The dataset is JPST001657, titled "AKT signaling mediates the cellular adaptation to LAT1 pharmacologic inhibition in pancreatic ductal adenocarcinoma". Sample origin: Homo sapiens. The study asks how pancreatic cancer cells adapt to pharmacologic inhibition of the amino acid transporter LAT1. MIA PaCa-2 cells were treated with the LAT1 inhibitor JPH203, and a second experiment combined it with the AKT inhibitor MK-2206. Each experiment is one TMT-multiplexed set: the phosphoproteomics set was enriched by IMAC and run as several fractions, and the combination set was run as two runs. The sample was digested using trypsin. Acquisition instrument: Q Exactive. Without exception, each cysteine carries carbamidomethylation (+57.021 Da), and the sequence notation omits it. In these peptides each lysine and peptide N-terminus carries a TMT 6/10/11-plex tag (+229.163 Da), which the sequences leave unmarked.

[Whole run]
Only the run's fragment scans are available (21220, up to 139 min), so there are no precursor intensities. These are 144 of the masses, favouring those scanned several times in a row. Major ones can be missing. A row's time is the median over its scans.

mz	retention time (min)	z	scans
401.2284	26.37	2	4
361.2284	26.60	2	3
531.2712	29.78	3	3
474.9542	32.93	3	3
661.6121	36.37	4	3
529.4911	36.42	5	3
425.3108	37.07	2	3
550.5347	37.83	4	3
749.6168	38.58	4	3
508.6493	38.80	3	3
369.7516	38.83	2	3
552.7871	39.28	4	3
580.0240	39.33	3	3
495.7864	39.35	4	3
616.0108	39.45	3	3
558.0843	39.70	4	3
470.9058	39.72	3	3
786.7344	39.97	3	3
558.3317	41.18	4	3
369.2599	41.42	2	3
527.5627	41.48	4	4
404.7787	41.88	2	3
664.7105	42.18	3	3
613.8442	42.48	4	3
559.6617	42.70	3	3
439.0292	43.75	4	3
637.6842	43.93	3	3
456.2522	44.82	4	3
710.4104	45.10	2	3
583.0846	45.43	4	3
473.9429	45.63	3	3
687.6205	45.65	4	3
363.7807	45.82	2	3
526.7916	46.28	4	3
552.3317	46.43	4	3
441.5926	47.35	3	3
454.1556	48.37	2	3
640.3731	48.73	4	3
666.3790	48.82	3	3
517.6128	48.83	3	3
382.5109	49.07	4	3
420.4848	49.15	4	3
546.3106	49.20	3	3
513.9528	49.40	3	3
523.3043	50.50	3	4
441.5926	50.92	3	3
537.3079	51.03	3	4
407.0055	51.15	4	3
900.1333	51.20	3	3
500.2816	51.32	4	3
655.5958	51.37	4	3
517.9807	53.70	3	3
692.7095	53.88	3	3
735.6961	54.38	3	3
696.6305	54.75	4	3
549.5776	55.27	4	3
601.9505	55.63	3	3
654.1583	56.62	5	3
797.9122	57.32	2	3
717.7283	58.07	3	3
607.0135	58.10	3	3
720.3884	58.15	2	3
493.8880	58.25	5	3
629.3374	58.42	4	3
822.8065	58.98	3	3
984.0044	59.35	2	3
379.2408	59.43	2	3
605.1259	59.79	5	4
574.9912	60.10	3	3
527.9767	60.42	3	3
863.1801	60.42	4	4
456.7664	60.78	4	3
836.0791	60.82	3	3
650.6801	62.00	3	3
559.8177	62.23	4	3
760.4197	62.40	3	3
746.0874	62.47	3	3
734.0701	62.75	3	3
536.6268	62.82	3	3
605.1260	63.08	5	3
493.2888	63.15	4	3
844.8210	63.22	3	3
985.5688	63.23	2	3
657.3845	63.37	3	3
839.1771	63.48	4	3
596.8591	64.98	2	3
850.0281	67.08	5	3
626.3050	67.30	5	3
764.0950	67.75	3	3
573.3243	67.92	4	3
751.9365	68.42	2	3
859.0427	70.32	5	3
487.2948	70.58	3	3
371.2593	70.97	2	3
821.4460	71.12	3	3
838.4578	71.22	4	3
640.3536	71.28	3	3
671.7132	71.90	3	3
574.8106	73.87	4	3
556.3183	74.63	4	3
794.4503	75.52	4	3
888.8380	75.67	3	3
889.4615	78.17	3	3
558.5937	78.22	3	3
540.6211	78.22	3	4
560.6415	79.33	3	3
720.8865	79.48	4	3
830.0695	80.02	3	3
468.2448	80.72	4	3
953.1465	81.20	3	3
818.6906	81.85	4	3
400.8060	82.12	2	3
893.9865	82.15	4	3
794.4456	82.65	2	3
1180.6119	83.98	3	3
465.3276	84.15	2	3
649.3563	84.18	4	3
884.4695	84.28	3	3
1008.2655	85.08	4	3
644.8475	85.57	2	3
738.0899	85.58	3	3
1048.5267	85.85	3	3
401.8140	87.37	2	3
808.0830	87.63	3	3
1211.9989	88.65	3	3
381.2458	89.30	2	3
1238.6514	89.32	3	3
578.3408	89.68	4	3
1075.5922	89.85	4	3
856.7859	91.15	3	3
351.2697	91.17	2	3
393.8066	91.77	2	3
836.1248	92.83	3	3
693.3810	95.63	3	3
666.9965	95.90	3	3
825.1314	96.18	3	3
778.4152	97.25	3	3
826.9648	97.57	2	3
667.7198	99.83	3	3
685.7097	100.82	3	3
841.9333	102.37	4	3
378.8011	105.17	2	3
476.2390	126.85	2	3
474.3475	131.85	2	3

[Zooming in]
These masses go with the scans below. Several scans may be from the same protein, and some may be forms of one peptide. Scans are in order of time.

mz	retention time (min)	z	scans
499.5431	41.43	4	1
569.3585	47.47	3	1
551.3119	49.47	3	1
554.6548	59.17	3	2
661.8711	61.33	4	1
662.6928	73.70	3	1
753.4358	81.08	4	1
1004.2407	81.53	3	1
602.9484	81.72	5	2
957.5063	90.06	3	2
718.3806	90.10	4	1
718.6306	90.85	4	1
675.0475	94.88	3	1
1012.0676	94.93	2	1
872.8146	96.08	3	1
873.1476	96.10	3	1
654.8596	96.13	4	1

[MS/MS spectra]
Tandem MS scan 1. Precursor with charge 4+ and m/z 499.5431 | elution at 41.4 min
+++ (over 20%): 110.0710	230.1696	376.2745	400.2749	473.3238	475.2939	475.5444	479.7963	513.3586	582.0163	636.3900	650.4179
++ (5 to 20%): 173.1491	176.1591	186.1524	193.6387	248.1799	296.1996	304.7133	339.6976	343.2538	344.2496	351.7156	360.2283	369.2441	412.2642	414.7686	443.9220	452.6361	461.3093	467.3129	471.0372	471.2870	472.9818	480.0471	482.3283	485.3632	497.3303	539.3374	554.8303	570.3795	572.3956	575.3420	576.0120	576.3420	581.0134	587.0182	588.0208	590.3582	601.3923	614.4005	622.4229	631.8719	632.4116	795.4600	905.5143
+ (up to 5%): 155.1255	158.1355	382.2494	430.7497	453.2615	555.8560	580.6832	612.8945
Best candidate: IGIHHKNS[Phospho]PPK
ID confidence: 99%
From: Angiogenic factor with G patch and FHA domains 1 (AGGF1, Q8N302)
Fragment ions: [(230.1696, "cleaved tag"), (110.0710, "imm. H"), (376.2745, "y1"), (473.3238, "y2"), (513.3586, "b3"), (400.2749, "b2"), (650.4179, "b4"), (570.3795, "y3"), (485.3632, "a3"), (622.4229, "a4"), (632.4116, "b4-H2O"), (343.2538, "b1"), (382.2494, "b6+++"), (555.8560, "y6-H3PO4++")]

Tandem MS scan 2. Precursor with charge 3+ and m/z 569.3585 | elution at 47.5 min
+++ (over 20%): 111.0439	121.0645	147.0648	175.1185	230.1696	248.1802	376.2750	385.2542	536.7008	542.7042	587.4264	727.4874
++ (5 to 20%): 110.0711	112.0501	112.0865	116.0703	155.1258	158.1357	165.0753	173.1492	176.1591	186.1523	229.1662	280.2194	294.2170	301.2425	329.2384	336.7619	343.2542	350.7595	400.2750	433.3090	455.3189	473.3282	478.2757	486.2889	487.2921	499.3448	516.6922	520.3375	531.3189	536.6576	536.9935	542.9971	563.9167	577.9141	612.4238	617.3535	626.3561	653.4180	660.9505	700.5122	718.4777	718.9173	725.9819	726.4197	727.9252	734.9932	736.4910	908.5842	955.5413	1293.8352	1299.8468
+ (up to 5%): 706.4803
Best candidate: KIPKS[Phospho]PLR
ID confidence: 90%
From: Zinc finger protein 40 (HIVEP1, P15822)
Fragment ions: [(230.1696, "cleaved tag"), (536.7008, "p-H3PO4+++"), (175.1185, "y1"), (587.4264, "b1"), (385.2542, "y3"), (700.5122, "b2"), (294.2170, "b1++"), (350.7595, "b2++"), (612.4238, "b5-H3PO4++"), (112.0865, "imm. R-NH3"), (908.5842, "y6-H3PO4"), (660.9505, "b6-H3PO4++"), (577.9141, "b4++")]

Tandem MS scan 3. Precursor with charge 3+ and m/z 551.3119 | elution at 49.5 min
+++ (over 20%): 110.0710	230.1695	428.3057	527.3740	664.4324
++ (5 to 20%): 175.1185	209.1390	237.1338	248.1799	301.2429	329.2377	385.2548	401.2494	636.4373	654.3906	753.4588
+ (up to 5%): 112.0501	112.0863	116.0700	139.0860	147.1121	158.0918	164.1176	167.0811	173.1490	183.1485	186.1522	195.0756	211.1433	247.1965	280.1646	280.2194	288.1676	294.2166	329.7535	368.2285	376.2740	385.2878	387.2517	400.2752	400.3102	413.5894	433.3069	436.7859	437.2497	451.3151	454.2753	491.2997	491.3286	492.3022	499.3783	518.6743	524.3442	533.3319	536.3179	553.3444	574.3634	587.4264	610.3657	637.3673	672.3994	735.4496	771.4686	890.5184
Best candidate: VVVHHVTVS[Phospho]PLR
ID confidence: 95%
Also possible: VVVHHVT[Phospho]VSPLR 5%
From: Zinc finger protein 40 (HIVEP1, P15822)
Fragment ions under the best match: [(110.0710, "imm. H"), (527.3740, "b3"), (428.3057, "b2"), (230.1695, "cleaved tag"), (664.4324, "b4"), (654.3906, "y6-H3PO4"), (329.2377, "b1"), (753.4588, "y7-H3PO4"), (175.1185, "y1"), (385.2548, "y3"), (209.1390, "int. VH-CO"), (636.4373, "a4"), (301.2429, "a1"), (237.1338, "int. VH"), (401.2494, "b5++"), (499.3783, "a3"), (553.3444, "y5-H3PO4"), (400.3102, "a2"), (454.2753, "y4-H3PO4"), (368.2285, "y3-NH3"), (890.5184, "y8-H3PO4"), (183.1485, "int. PL-CO"), (437.2497, "int. HVTV"), (158.0918, "y1-NH3"), (112.0863, "imm. R-NH3"), (492.3022, "b7-H2O++"), (211.1433, "int. PL")]

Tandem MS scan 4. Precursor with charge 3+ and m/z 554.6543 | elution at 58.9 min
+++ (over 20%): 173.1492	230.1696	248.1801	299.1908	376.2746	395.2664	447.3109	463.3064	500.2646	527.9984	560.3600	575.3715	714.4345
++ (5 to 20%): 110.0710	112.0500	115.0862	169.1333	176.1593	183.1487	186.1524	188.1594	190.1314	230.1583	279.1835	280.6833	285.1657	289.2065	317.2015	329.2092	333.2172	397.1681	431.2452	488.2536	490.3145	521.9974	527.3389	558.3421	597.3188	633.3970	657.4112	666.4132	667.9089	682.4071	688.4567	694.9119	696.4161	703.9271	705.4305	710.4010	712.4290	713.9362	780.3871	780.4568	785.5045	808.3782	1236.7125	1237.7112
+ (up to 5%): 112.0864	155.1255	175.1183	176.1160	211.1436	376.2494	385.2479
Best candidate: S[Phospho]PLRNPLQAK
ID confidence: 99%
From: Zinc finger protein 40 (HIVEP1, P15822)
Fragment ions: [(230.1696, "cleaved tag"), (376.2746, "y1"), (575.3715, "y3"), (447.3109, "y2"), (633.3970, "y9++"), (785.5045, "y5"), (558.3421, "y3-NH3"), (521.9974, "p-H3PO4+++"), (397.1681, "b1"), (333.2172, "b4-H3PO4++"), (688.4567, "y4"), (112.0864, "imm. R-NH3")]

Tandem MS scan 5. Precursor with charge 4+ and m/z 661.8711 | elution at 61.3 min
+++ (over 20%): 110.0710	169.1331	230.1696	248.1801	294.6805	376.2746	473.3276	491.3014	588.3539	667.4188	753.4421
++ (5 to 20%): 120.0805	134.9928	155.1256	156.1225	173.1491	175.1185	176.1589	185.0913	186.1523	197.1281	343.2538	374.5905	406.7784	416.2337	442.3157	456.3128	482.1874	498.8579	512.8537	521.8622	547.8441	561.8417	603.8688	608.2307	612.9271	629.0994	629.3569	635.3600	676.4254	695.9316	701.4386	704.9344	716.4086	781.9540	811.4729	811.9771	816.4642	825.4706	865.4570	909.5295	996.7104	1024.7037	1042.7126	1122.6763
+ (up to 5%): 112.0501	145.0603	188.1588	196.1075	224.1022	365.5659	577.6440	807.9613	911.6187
Best candidate: KRS[Phospho]VLPPDGNGSPVLPDK selected as M+1
ID confidence: 85%
Also possible: something unlisted 15%
From: ADP-ribosylation factor-like protein 6-interacting protein 6 (ARL6IP6, Q8N6S5)
Fragment ions: [(588.3539, "y3"), (230.1696, "cleaved tag"), (376.2746, "y1"), (491.3014, "y2"), (294.6805, "y3++"), (169.1331, "int. PV-CO"), (667.4188, "b8-H3PO4++"), (561.8417, "b5++"), (197.1281, "int. PV"), (701.4386, "y4"), (456.3128, "b4-H3PO4++"), (512.8537, "b5-H3PO4++"), (406.7784, "b3-H3PO4++"), (1024.7037, "b5-H3PO4"), (865.4570, "b12-NH3++"), (716.4086, "b8++"), (1122.6763, "b5"), (695.9316, "b9-H3PO4++"), (185.0913, "int. SP"), (145.0603, "int. GS"), (911.6187, "b4-H3PO4")]

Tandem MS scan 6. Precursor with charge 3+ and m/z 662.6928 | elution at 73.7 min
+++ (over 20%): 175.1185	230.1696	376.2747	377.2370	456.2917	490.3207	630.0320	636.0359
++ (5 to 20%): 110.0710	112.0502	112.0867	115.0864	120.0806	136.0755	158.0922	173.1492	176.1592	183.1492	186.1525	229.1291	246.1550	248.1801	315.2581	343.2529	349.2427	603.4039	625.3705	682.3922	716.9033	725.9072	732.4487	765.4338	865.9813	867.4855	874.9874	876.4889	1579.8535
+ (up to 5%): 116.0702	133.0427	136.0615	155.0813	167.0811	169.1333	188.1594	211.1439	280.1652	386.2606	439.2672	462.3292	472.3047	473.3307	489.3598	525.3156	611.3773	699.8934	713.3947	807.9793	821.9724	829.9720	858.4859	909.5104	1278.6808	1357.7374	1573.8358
Best candidate: FLLECKNS[Phospho]PIAR
ID confidence: 99%
From: Eukaryotic translation initiation factor 4E-binding protein 3 (EIF4EBP3, O60516)
Fragment ions: [(230.1696, "cleaved tag"), (175.1185, "y1"), (456.2917, "y4"), (630.0320, "p-H3PO4+++"), (377.2370, "b1"), (490.3207, "b2"), (716.9033, "b8-H3PO4++"), (732.4487, "b4"), (682.3922, "b7++"), (603.4039, "b3"), (120.0806, "imm. F"), (349.2427, "a1"), (246.1550, "y2"), (625.3705, "b6++"), (183.1492, "int. PI-CO"), (765.4338, "b9-H3PO4++"), (229.1291, "y2-NH3"), (158.0922, "y1-NH3"), (112.0867, "imm. R-NH3"), (699.8934, "y10-H3PO4++"), (439.2672, "y4-NH3"), (462.3292, "a2"), (211.1439, "int. PI"), (472.3047, "int. KN"), (133.0427, "imm. C(cam)"), (525.3156, "y5-H3PO4"), (821.9724, "b10-H3PO4++")]

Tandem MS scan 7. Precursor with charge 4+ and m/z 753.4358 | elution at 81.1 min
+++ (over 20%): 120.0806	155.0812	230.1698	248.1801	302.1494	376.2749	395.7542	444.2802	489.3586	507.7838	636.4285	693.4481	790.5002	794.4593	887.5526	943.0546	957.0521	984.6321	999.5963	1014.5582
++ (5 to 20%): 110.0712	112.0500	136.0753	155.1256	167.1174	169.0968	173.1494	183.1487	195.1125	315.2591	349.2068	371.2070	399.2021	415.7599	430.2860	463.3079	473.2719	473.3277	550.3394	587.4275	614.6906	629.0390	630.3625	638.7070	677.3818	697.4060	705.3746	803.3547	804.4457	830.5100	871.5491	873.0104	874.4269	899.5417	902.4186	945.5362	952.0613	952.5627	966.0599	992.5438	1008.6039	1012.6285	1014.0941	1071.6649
Best candidate: KQDDS[Phospho]PPRPIIGPALPPGFIK
ID confidence: 99%
From: GPALPP motifs-containing protein 1 (GPALPP1, Q8IXQ4)
Fragment ions: [(376.2749, "y1"), (230.1698, "cleaved tag"), (790.5002, "y5"), (444.2802, "y6++"), (693.4481, "y4"), (489.3586, "y2"), (395.7542, "y5++"), (1014.5582, "b5-H3PO4"), (155.0812, "int. GP"), (887.5526, "y6"), (507.7838, "b5-H3PO4++"), (636.4285, "y3"), (120.0806, "imm. F"), (957.0521, "b14-H3PO4++"), (302.1494, "int. PGF"), (945.5362, "b4"), (830.5100, "b3"), (473.2719, "b4++"), (873.0104, "b12-H3PO4++"), (415.7599, "b3++"), (587.4275, "b1"), (195.1125, "int. PP"), (1071.6649, "y8"), (399.2021, "int. PPGF"), (167.1174, "int. PP-CO"), (169.0968, "int. PA")]

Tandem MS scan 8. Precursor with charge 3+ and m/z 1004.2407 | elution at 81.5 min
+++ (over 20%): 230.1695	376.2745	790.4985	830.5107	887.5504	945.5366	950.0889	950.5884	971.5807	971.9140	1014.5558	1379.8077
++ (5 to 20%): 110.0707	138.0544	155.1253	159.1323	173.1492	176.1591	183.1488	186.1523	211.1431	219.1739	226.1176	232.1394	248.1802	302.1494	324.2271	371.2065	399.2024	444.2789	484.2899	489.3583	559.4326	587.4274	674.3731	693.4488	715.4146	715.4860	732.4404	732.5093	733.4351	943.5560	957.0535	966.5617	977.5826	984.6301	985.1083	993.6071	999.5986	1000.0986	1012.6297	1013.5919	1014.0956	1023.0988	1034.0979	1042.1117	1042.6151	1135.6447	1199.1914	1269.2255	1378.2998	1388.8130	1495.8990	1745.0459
The same neutral mass as scan 7, at another charge and at about the same time. The peaks in common include scan 7's b3, b4, y1, y2, y4, y5, y6 and y6++.
Best candidate: KQDDS[Phospho]PPRPIIGPALPPGFIK
ID confidence: 99%
From: GPALPP motifs-containing protein 1 (GPALPP1, Q8IXQ4)
Fragment ions: [(230.1695, "cleaved tag"), (887.5504, "y6"), (971.9140, "p-H3PO4+++ iso1"), (376.2745, "y1"), (950.5884, "y16++ iso1"), (1014.5558, "b5-H3PO4"), (830.5107, "b3"), (945.5366, "b4"), (950.0889, "y16++"), (790.4985, "y5"), (971.5807, "p-H3PO4+++"), (587.4274, "b1"), (489.3583, "y2"), (693.4488, "y4"), (1014.0956, "b15-H3PO4++ iso1"), (957.0535, "b14-H3PO4++"), (559.4326, "a1"), (1042.6151, "y18-H3PO4++ iso1"), (399.2024, "int. PPGF"), (302.1494, "int. PGF"), (1013.5919, "b15-H3PO4++"), (1042.1117, "y18-H3PO4++"), (715.4860, "b2"), (226.1176, "int. GPA"), (444.2789, "y6++"), (324.2271, "int. PII"), (183.1488, "int. PI-CO"), (1269.2255, "b20-H3PO4++"), (211.1431, "int. PI")]

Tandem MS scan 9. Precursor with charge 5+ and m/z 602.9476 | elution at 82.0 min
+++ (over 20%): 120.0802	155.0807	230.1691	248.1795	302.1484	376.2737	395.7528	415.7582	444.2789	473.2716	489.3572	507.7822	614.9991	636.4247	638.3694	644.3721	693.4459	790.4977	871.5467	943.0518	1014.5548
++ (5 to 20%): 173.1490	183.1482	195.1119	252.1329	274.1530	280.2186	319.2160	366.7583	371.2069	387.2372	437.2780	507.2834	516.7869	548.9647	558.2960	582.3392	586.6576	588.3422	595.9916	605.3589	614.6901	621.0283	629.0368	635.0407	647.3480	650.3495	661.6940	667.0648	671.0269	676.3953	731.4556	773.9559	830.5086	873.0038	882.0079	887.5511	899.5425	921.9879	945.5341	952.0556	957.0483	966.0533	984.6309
Same neutral mass as scan 8, in a different charge state and at about the same time. The peaks in common include that scan's b3, b4, y1, y2, y4, y5, y6 and y6++.
Best candidate: KQDDS[Phospho]PPRPIIGPALPPGFIK
ID confidence: 99%
From: GPALPP motifs-containing protein 1 (GPALPP1, Q8IXQ4)
Fragment ions: [(376.2737, "y1"), (444.2789, "y6++"), (790.4977, "y5"), (507.7822, "b5-H3PO4++"), (693.4459, "y4"), (230.1691, "cleaved tag"), (489.3572, "y2"), (395.7528, "y5++"), (155.0807, "int. GP"), (473.2716, "b4++"), (120.0802, "imm. F"), (415.7582, "b3++"), (636.4247, "y3"), (1014.5548, "b5-H3PO4"), (302.1484, "int. PGF"), (614.9991, "b12+++"), (957.0483, "b14-H3PO4++"), (873.0038, "b12-H3PO4++"), (671.0269, "b14+++"), (945.5341, "b4"), (647.3480, "b13+++"), (558.2960, "b10+++"), (830.5086, "b3"), (252.1329, "int. PPG"), (921.9879, "b12++"), (195.1119, "int. PP"), (887.5511, "y6"), (387.2372, "y5-NH3++"), (595.9916, "b11+++")]

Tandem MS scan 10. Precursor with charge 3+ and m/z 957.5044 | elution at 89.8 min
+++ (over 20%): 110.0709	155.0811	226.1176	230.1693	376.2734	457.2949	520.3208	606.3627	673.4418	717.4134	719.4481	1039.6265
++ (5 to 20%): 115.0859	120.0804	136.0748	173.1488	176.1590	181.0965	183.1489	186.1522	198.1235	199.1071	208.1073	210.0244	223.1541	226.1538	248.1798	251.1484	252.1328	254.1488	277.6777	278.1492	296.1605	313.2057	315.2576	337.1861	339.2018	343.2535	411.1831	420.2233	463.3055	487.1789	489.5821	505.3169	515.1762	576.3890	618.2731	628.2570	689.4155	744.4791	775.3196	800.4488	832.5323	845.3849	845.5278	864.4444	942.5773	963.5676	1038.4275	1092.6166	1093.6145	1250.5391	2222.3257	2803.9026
Best candidate: T[Phospho]PPCCLPQIPGVTTPPTAPLSK
ID confidence: 90%
From: Eukaryotic translation initiation factor 4E-binding protein 3 (EIF4EBP3, O60516)
Fragment ions: [(230.1693, "cleaved tag"), (673.4418, "y4"), (1039.6265, "y8"), (376.2734, "y1"), (520.3208, "y8++"), (628.2570, "int. PPCCL"), (942.5773, "y7"), (463.3055, "y2"), (1038.4275, "b6"), (411.1831, "b1"), (744.4791, "y5"), (845.5278, "y6"), (254.1488, "int. PGV"), (339.2018, "int. LPQ"), (223.1541, "y2-H2O++"), (278.1492, "int. TPP-H2O"), (576.3890, "y3"), (296.1605, "int. TPP")]

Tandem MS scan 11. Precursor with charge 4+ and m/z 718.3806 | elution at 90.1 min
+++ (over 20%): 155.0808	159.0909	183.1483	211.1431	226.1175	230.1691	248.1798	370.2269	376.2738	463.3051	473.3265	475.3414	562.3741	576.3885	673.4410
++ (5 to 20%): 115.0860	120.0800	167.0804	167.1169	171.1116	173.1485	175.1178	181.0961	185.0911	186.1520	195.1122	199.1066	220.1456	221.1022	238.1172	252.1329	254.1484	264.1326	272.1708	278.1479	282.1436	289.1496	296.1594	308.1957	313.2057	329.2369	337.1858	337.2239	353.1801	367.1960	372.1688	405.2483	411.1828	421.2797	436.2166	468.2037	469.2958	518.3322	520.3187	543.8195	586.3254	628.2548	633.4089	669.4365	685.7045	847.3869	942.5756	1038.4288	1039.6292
The same neutral mass as scan 10, in a different charge state and at about the same time. Recurring here: scan 10's b6, y1, y2, y3, y4, y7, y8 and y8++.
Best candidate: T[Phospho]PPCCLPQIPGVTTPPTAPLSK
ID confidence: 90%
From: Eukaryotic translation initiation factor 4E-binding protein 3 (EIF4EBP3, O60516)
Fragment ions: [(230.1691, "cleaved tag"), (376.2738, "y1"), (673.4410, "y4"), (463.3051, "y2"), (576.3885, "y3"), (520.3187, "y8++"), (278.1479, "int. TPP-H2O"), (411.1828, "b1"), (1038.4288, "b6"), (337.2239, "y4++"), (1039.6292, "y8"), (628.2548, "int. PPCCL"), (254.1484, "int. PGV"), (942.5756, "y7"), (367.1960, "int. PPTA"), (296.1594, "int. TPP")]

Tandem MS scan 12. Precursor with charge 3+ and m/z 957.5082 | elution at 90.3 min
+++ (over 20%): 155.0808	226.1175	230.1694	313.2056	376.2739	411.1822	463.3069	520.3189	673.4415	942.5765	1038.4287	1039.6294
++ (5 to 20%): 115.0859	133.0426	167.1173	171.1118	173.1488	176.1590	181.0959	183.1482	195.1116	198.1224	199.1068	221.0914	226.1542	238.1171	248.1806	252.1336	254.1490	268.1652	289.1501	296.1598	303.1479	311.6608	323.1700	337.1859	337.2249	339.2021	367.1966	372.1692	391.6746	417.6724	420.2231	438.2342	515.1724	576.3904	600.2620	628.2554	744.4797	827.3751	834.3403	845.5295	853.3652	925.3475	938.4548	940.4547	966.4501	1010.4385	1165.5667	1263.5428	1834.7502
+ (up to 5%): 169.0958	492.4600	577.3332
Same neutral mass as scan 11, at another charge and at about the same time. The peaks in common include that scan's y1, y2, y3, y4, y4++, y7, y8 and y8++.
Best candidate: T[Phospho]PPCCLPQIPGVTTPPTAPLSK
ID confidence: 99%
From: Eukaryotic translation initiation factor 4E-binding protein 3 (EIF4EBP3, O60516)
Fragment ions: [(673.4415, "y4"), (1039.6294, "y8"), (226.1175, "int. PQ"), (155.0808, "int. PG"), (230.1694, "cleaved tag"), (520.3189, "y8++"), (1038.4287, "b6"), (411.1822, "b1"), (463.3069, "y2"), (376.2739, "y1"), (942.5765, "y7"), (628.2554, "int. PPCCL"), (744.4797, "y5"), (339.2021, "int. LPQ"), (367.1966, "int. PPTA"), (254.1490, "int. PGV"), (925.3475, "b5"), (1165.5667, "b8-H3PO4"), (940.4547, "b6-H3PO4"), (181.0959, "int. TP-H2O"), (199.1068, "int. TP"), (515.1724, "int. PPCC"), (171.1118, "int. TP-CO"), (1010.4385, "a6"), (133.0426, "imm. C(cam)"), (198.1224, "int. PQ-CO"), (845.5295, "y6"), (827.3751, "b5-H3PO4"), (195.1116, "int. PP"), (296.1598, "int. TPP"), (337.2249, "y4++"), (576.3904, "y3"), (1263.5428, "b8"), (268.1652, "int. IPG"), (167.1173, "int. PP-CO"), (577.3332, "int. PPTAPL"), (169.0958, "int. AP")]

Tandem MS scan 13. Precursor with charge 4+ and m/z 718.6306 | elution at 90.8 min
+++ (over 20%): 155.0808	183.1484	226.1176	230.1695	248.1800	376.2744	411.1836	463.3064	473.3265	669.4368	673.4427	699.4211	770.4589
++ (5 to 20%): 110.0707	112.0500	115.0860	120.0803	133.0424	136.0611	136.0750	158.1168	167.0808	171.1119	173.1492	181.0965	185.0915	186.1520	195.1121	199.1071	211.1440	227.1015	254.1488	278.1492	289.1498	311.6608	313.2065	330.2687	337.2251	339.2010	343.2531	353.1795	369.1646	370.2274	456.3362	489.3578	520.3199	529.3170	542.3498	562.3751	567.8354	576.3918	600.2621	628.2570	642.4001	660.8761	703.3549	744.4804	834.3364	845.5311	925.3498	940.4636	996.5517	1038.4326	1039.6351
Best candidate: T[Phospho]PPCCLPQIPGVTTPPTAPLSK selected as M+1
ID confidence: 98%
From: Eukaryotic translation initiation factor 4E-binding protein 3 (EIF4EBP3, O60516)
Fragment ions: [(230.1695, "cleaved tag"), (376.2744, "y1"), (673.4427, "y4"), (463.3064, "y2"), (411.1836, "b1"), (1038.4326, "b6"), (520.3199, "y8++"), (1039.6351, "y8"), (940.4636, "b6-H3PO4"), (254.1488, "int. PGV"), (133.0424, "imm. C(cam)"), (576.3918, "y3"), (339.2010, "int. LPQ"), (744.4804, "y5"), (337.2251, "y4++"), (845.5311, "y6"), (925.3498, "b5"), (628.2570, "int. PPCCL")]

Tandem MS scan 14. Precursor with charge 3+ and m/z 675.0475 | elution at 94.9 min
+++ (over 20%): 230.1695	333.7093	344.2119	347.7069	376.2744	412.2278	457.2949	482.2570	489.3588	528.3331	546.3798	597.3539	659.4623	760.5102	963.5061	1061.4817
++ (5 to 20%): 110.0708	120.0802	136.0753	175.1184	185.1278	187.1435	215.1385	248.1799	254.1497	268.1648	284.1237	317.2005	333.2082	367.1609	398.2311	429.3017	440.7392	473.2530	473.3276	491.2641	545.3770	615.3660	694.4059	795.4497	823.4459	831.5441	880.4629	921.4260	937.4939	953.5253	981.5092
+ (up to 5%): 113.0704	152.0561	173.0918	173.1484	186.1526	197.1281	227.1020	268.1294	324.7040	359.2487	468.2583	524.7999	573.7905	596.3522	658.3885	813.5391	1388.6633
Best candidate: NLAS[Phospho]PEGTLATLGLK
ID confidence: 99%
From: DmX-like protein 2 (DMXL2, Q8TDJ6)
Fragment ions: [(546.3798, "y3"), (597.3539, "b4-H3PO4"), (376.2744, "y1"), (230.1695, "cleaved tag"), (489.3588, "y2"), (528.3331, "b3"), (457.2949, "b2"), (659.4623, "y4"), (1061.4817, "b8-H2O"), (344.2119, "b1"), (760.5102, "y5"), (823.4459, "b6-H3PO4"), (187.1435, "int. TL-CO"), (831.5441, "y6"), (981.5092, "b8-H3PO4"), (921.4260, "b6"), (215.1385, "int. TL"), (429.3017, "a2"), (880.4629, "b7-H3PO4"), (284.1237, "int. PEG"), (694.4059, "b5-H3PO4"), (185.1278, "int. LA"), (197.1281, "int. TL-H2O"), (813.5391, "y6-H2O"), (173.0918, "int. AT"), (227.1020, "int. PE"), (359.2487, "y1-NH3")]

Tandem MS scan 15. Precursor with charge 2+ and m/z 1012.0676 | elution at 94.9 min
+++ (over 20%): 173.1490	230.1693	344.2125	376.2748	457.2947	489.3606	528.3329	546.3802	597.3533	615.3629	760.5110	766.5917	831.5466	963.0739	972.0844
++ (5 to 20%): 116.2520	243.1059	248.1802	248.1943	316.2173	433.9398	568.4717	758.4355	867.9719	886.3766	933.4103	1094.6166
Same neutral mass as scan 14, at another charge and at about the same time. A modification may sit on another residue here, which would move the fragments between the two sites. The peaks in common include scan 14's b1, b2, b3, y1, y2, y3, y5 and y6.
Best candidate: NLASPEGT[Phospho]LATLGLK
ID confidence: 60%
Also possible: NLAS[Phospho]PEGTLATLGLK 40%
From: DmX-like protein 2 (DMXL2, Q8TDJ6)
Fragment ions under the best match: [(230.1693, "cleaved tag"), (457.2947, "b2"), (344.2125, "b1"), (597.3533, "b4-H2O"), (528.3329, "b3"), (546.3802, "y3"), (376.2748, "y1"), (963.0739, "p-H3PO4++"), (760.5110, "y5"), (489.3606, "y2"), (831.5466, "y6"), (615.3629, "b4"), (316.2173, "a1")]

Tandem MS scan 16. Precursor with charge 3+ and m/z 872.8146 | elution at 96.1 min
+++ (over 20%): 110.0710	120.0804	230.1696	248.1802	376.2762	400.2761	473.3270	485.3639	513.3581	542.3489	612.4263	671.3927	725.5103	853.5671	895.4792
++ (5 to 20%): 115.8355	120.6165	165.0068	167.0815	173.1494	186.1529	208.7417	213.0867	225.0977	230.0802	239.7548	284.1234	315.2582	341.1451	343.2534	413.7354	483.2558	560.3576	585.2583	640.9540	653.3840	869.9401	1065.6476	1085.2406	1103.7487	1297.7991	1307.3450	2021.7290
Best candidate: LGLVLQPDAGGLFLS[Phospho]HESPK
ID confidence: 65%
Also possible: LGLVLQPDAGGLFLSHES[Phospho]PK 35%
From: Zinc finger protein 40 (HIVEP1, P15822)
Fragment ions under the best match: [(230.1696, "cleaved tag"), (473.3270, "y2"), (853.5671, "b6"), (612.4263, "b4"), (110.0710, "imm. H"), (513.3581, "b3"), (725.5103, "b5"), (400.2761, "b2"), (376.2762, "y1"), (671.3927, "y4-H2O"), (485.3639, "a3"), (542.3489, "y3-H2O"), (120.0804, "imm. F"), (895.4792, "y6-H3PO4"), (213.0867, "int. PD"), (343.2534, "b1"), (315.2582, "a1"), (560.3576, "y3"), (1065.6476, "b8"), (341.1451, "int. QPD"), (413.7354, "y5++"), (284.1234, "int. PDA")]

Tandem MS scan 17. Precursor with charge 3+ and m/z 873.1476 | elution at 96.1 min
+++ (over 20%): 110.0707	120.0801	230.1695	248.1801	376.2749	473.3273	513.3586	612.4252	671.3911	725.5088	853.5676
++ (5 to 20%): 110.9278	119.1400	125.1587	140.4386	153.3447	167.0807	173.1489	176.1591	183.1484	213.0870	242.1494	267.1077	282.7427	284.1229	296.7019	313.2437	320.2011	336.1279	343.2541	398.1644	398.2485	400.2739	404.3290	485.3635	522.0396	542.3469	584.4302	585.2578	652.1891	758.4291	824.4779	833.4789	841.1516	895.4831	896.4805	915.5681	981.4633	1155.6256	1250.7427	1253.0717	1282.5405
Best candidate: LGLVLQPDAGGLFLSHES[Phospho]PK selected as M+1
ID confidence: 99%
From: Zinc finger protein 40 (HIVEP1, P15822)
Fragment ions: [(230.1695, "cleaved tag"), (473.3273, "y2"), (853.5676, "b6"), (612.4252, "b4"), (513.3586, "b3"), (120.0801, "imm. F"), (725.5088, "b5"), (110.0707, "imm. H"), (671.3911, "y4-H3PO4"), (376.2749, "y1"), (400.2739, "b2"), (485.3635, "a3"), (542.3469, "y3-H3PO4"), (896.4805, "y6-H3PO4 iso1"), (895.4831, "y6-H3PO4"), (343.2541, "b1"), (284.1229, "int. PDA"), (398.1644, "int. PDAGG"), (584.4302, "a4"), (267.1077, "int. HE"), (1250.7427, "b11"), (1155.6256, "y8-H3PO4"), (213.0870, "int. PD"), (242.1494, "int. LQ")]

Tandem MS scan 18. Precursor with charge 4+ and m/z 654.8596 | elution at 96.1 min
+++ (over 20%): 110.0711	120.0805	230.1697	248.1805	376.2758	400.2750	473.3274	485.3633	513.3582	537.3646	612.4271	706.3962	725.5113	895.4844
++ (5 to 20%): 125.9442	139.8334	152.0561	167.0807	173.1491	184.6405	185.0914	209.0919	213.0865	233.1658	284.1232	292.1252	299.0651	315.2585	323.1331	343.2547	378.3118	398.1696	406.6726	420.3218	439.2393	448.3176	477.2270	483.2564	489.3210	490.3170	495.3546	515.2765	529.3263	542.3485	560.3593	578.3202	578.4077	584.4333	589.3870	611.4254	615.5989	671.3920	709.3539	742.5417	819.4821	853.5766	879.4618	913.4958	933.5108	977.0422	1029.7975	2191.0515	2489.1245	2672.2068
Best candidate: LGLVLQPDAGGLFLS[Phospho]HESPK
ID confidence: 50%
Also possible: LGLVLQPDAGGLFLSHES[Phospho]PK 45%
From: Zinc finger protein 40 (HIVEP1, P15822)
Fragment ions under the best match: [(612.4271, "b4"), (230.1697, "cleaved tag"), (513.3582, "b3"), (473.3274, "y2"), (376.2758, "y1"), (400.2750, "b2"), (485.3633, "a3"), (120.0805, "imm. F"), (110.0711, "imm. H"), (725.5113, "b5"), (895.4844, "y6-H3PO4"), (671.3920, "y4-H2O"), (213.0865, "int. PD"), (584.4333, "a4"), (542.3485, "y3-H2O"), (578.3202, "y8-H3PO4++"), (560.3593, "y3"), (343.2547, "b1"), (853.5766, "b6"), (284.1232, "int. PDA"), (315.2585, "a1"), (185.0914, "int. SP"), (398.1696, "int. PDAGG"), (167.0807, "int. SP-H2O")]

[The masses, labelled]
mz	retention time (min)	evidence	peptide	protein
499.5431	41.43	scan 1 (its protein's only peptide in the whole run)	IGIHHKNS[Phospho]PPK	AGGF1 (rests on one peptide)
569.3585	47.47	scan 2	KIPKS[Phospho]PLR	HIVEP1
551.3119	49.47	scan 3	VVVHHVTVS[Phospho]PLR (site uncertain)	HIVEP1
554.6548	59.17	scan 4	S[Phospho]PLRNPLQAK	HIVEP1
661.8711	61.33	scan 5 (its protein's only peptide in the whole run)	KRS[Phospho]VLPPDGNGSPVLPDK selected as M+1	ARL6IP6 (rests on one peptide)
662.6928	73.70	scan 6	FLLECKNS[Phospho]PIAR	EIF4EBP3
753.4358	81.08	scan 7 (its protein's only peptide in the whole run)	KQDDS[Phospho]PPRPIIGPALPPGFIK	GPALPP1 (rests on one peptide)
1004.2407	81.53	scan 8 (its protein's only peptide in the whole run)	KQDDS[Phospho]PPRPIIGPALPPGFIK	GPALPP1 (rests on one peptide)
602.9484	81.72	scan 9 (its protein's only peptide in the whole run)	KQDDS[Phospho]PPRPIIGPALPPGFIK	GPALPP1 (rests on one peptide)
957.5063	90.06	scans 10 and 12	T[Phospho]PPCCLPQIPGVTTPPTAPLSK	EIF4EBP3
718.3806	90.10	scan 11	T[Phospho]PPCCLPQIPGVTTPPTAPLSK	EIF4EBP3
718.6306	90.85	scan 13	T[Phospho]PPCCLPQIPGVTTPPTAPLSK selected as M+1	EIF4EBP3
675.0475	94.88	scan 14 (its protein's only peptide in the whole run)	NLAS[Phospho]PEGTLATLGLK	DMXL2 (rests on one peptide)
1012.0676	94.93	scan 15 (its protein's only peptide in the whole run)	NLASPEGT[Phospho]LATLGLK (site uncertain)	DMXL2 (rests on one peptide)
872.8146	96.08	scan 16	LGLVLQPDAGGLFLS[Phospho]HESPK (site uncertain)	HIVEP1
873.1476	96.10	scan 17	LGLVLQPDAGGLFLSHES[Phospho]PK selected as M+1	HIVEP1
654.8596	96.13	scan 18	LGLVLQPDAGGLFLS[Phospho]HESPK (site uncertain)	HIVEP1

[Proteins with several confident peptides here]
- Scans 2, 3, 4, 16, 17 and 18: 4 peptides of Zinc finger protein 40 (HIVEP1, P15822). These scans cover residues 61-74, 462-481 and 563-574 of its 2718 residues.
- Scans 6, 10, 11, 12 and 13: 2 peptides of Eukaryotic translation initiation factor 4E-binding protein 3 (EIF4EBP3, O60516). These scans cover residues 44-77 of its 100 residues.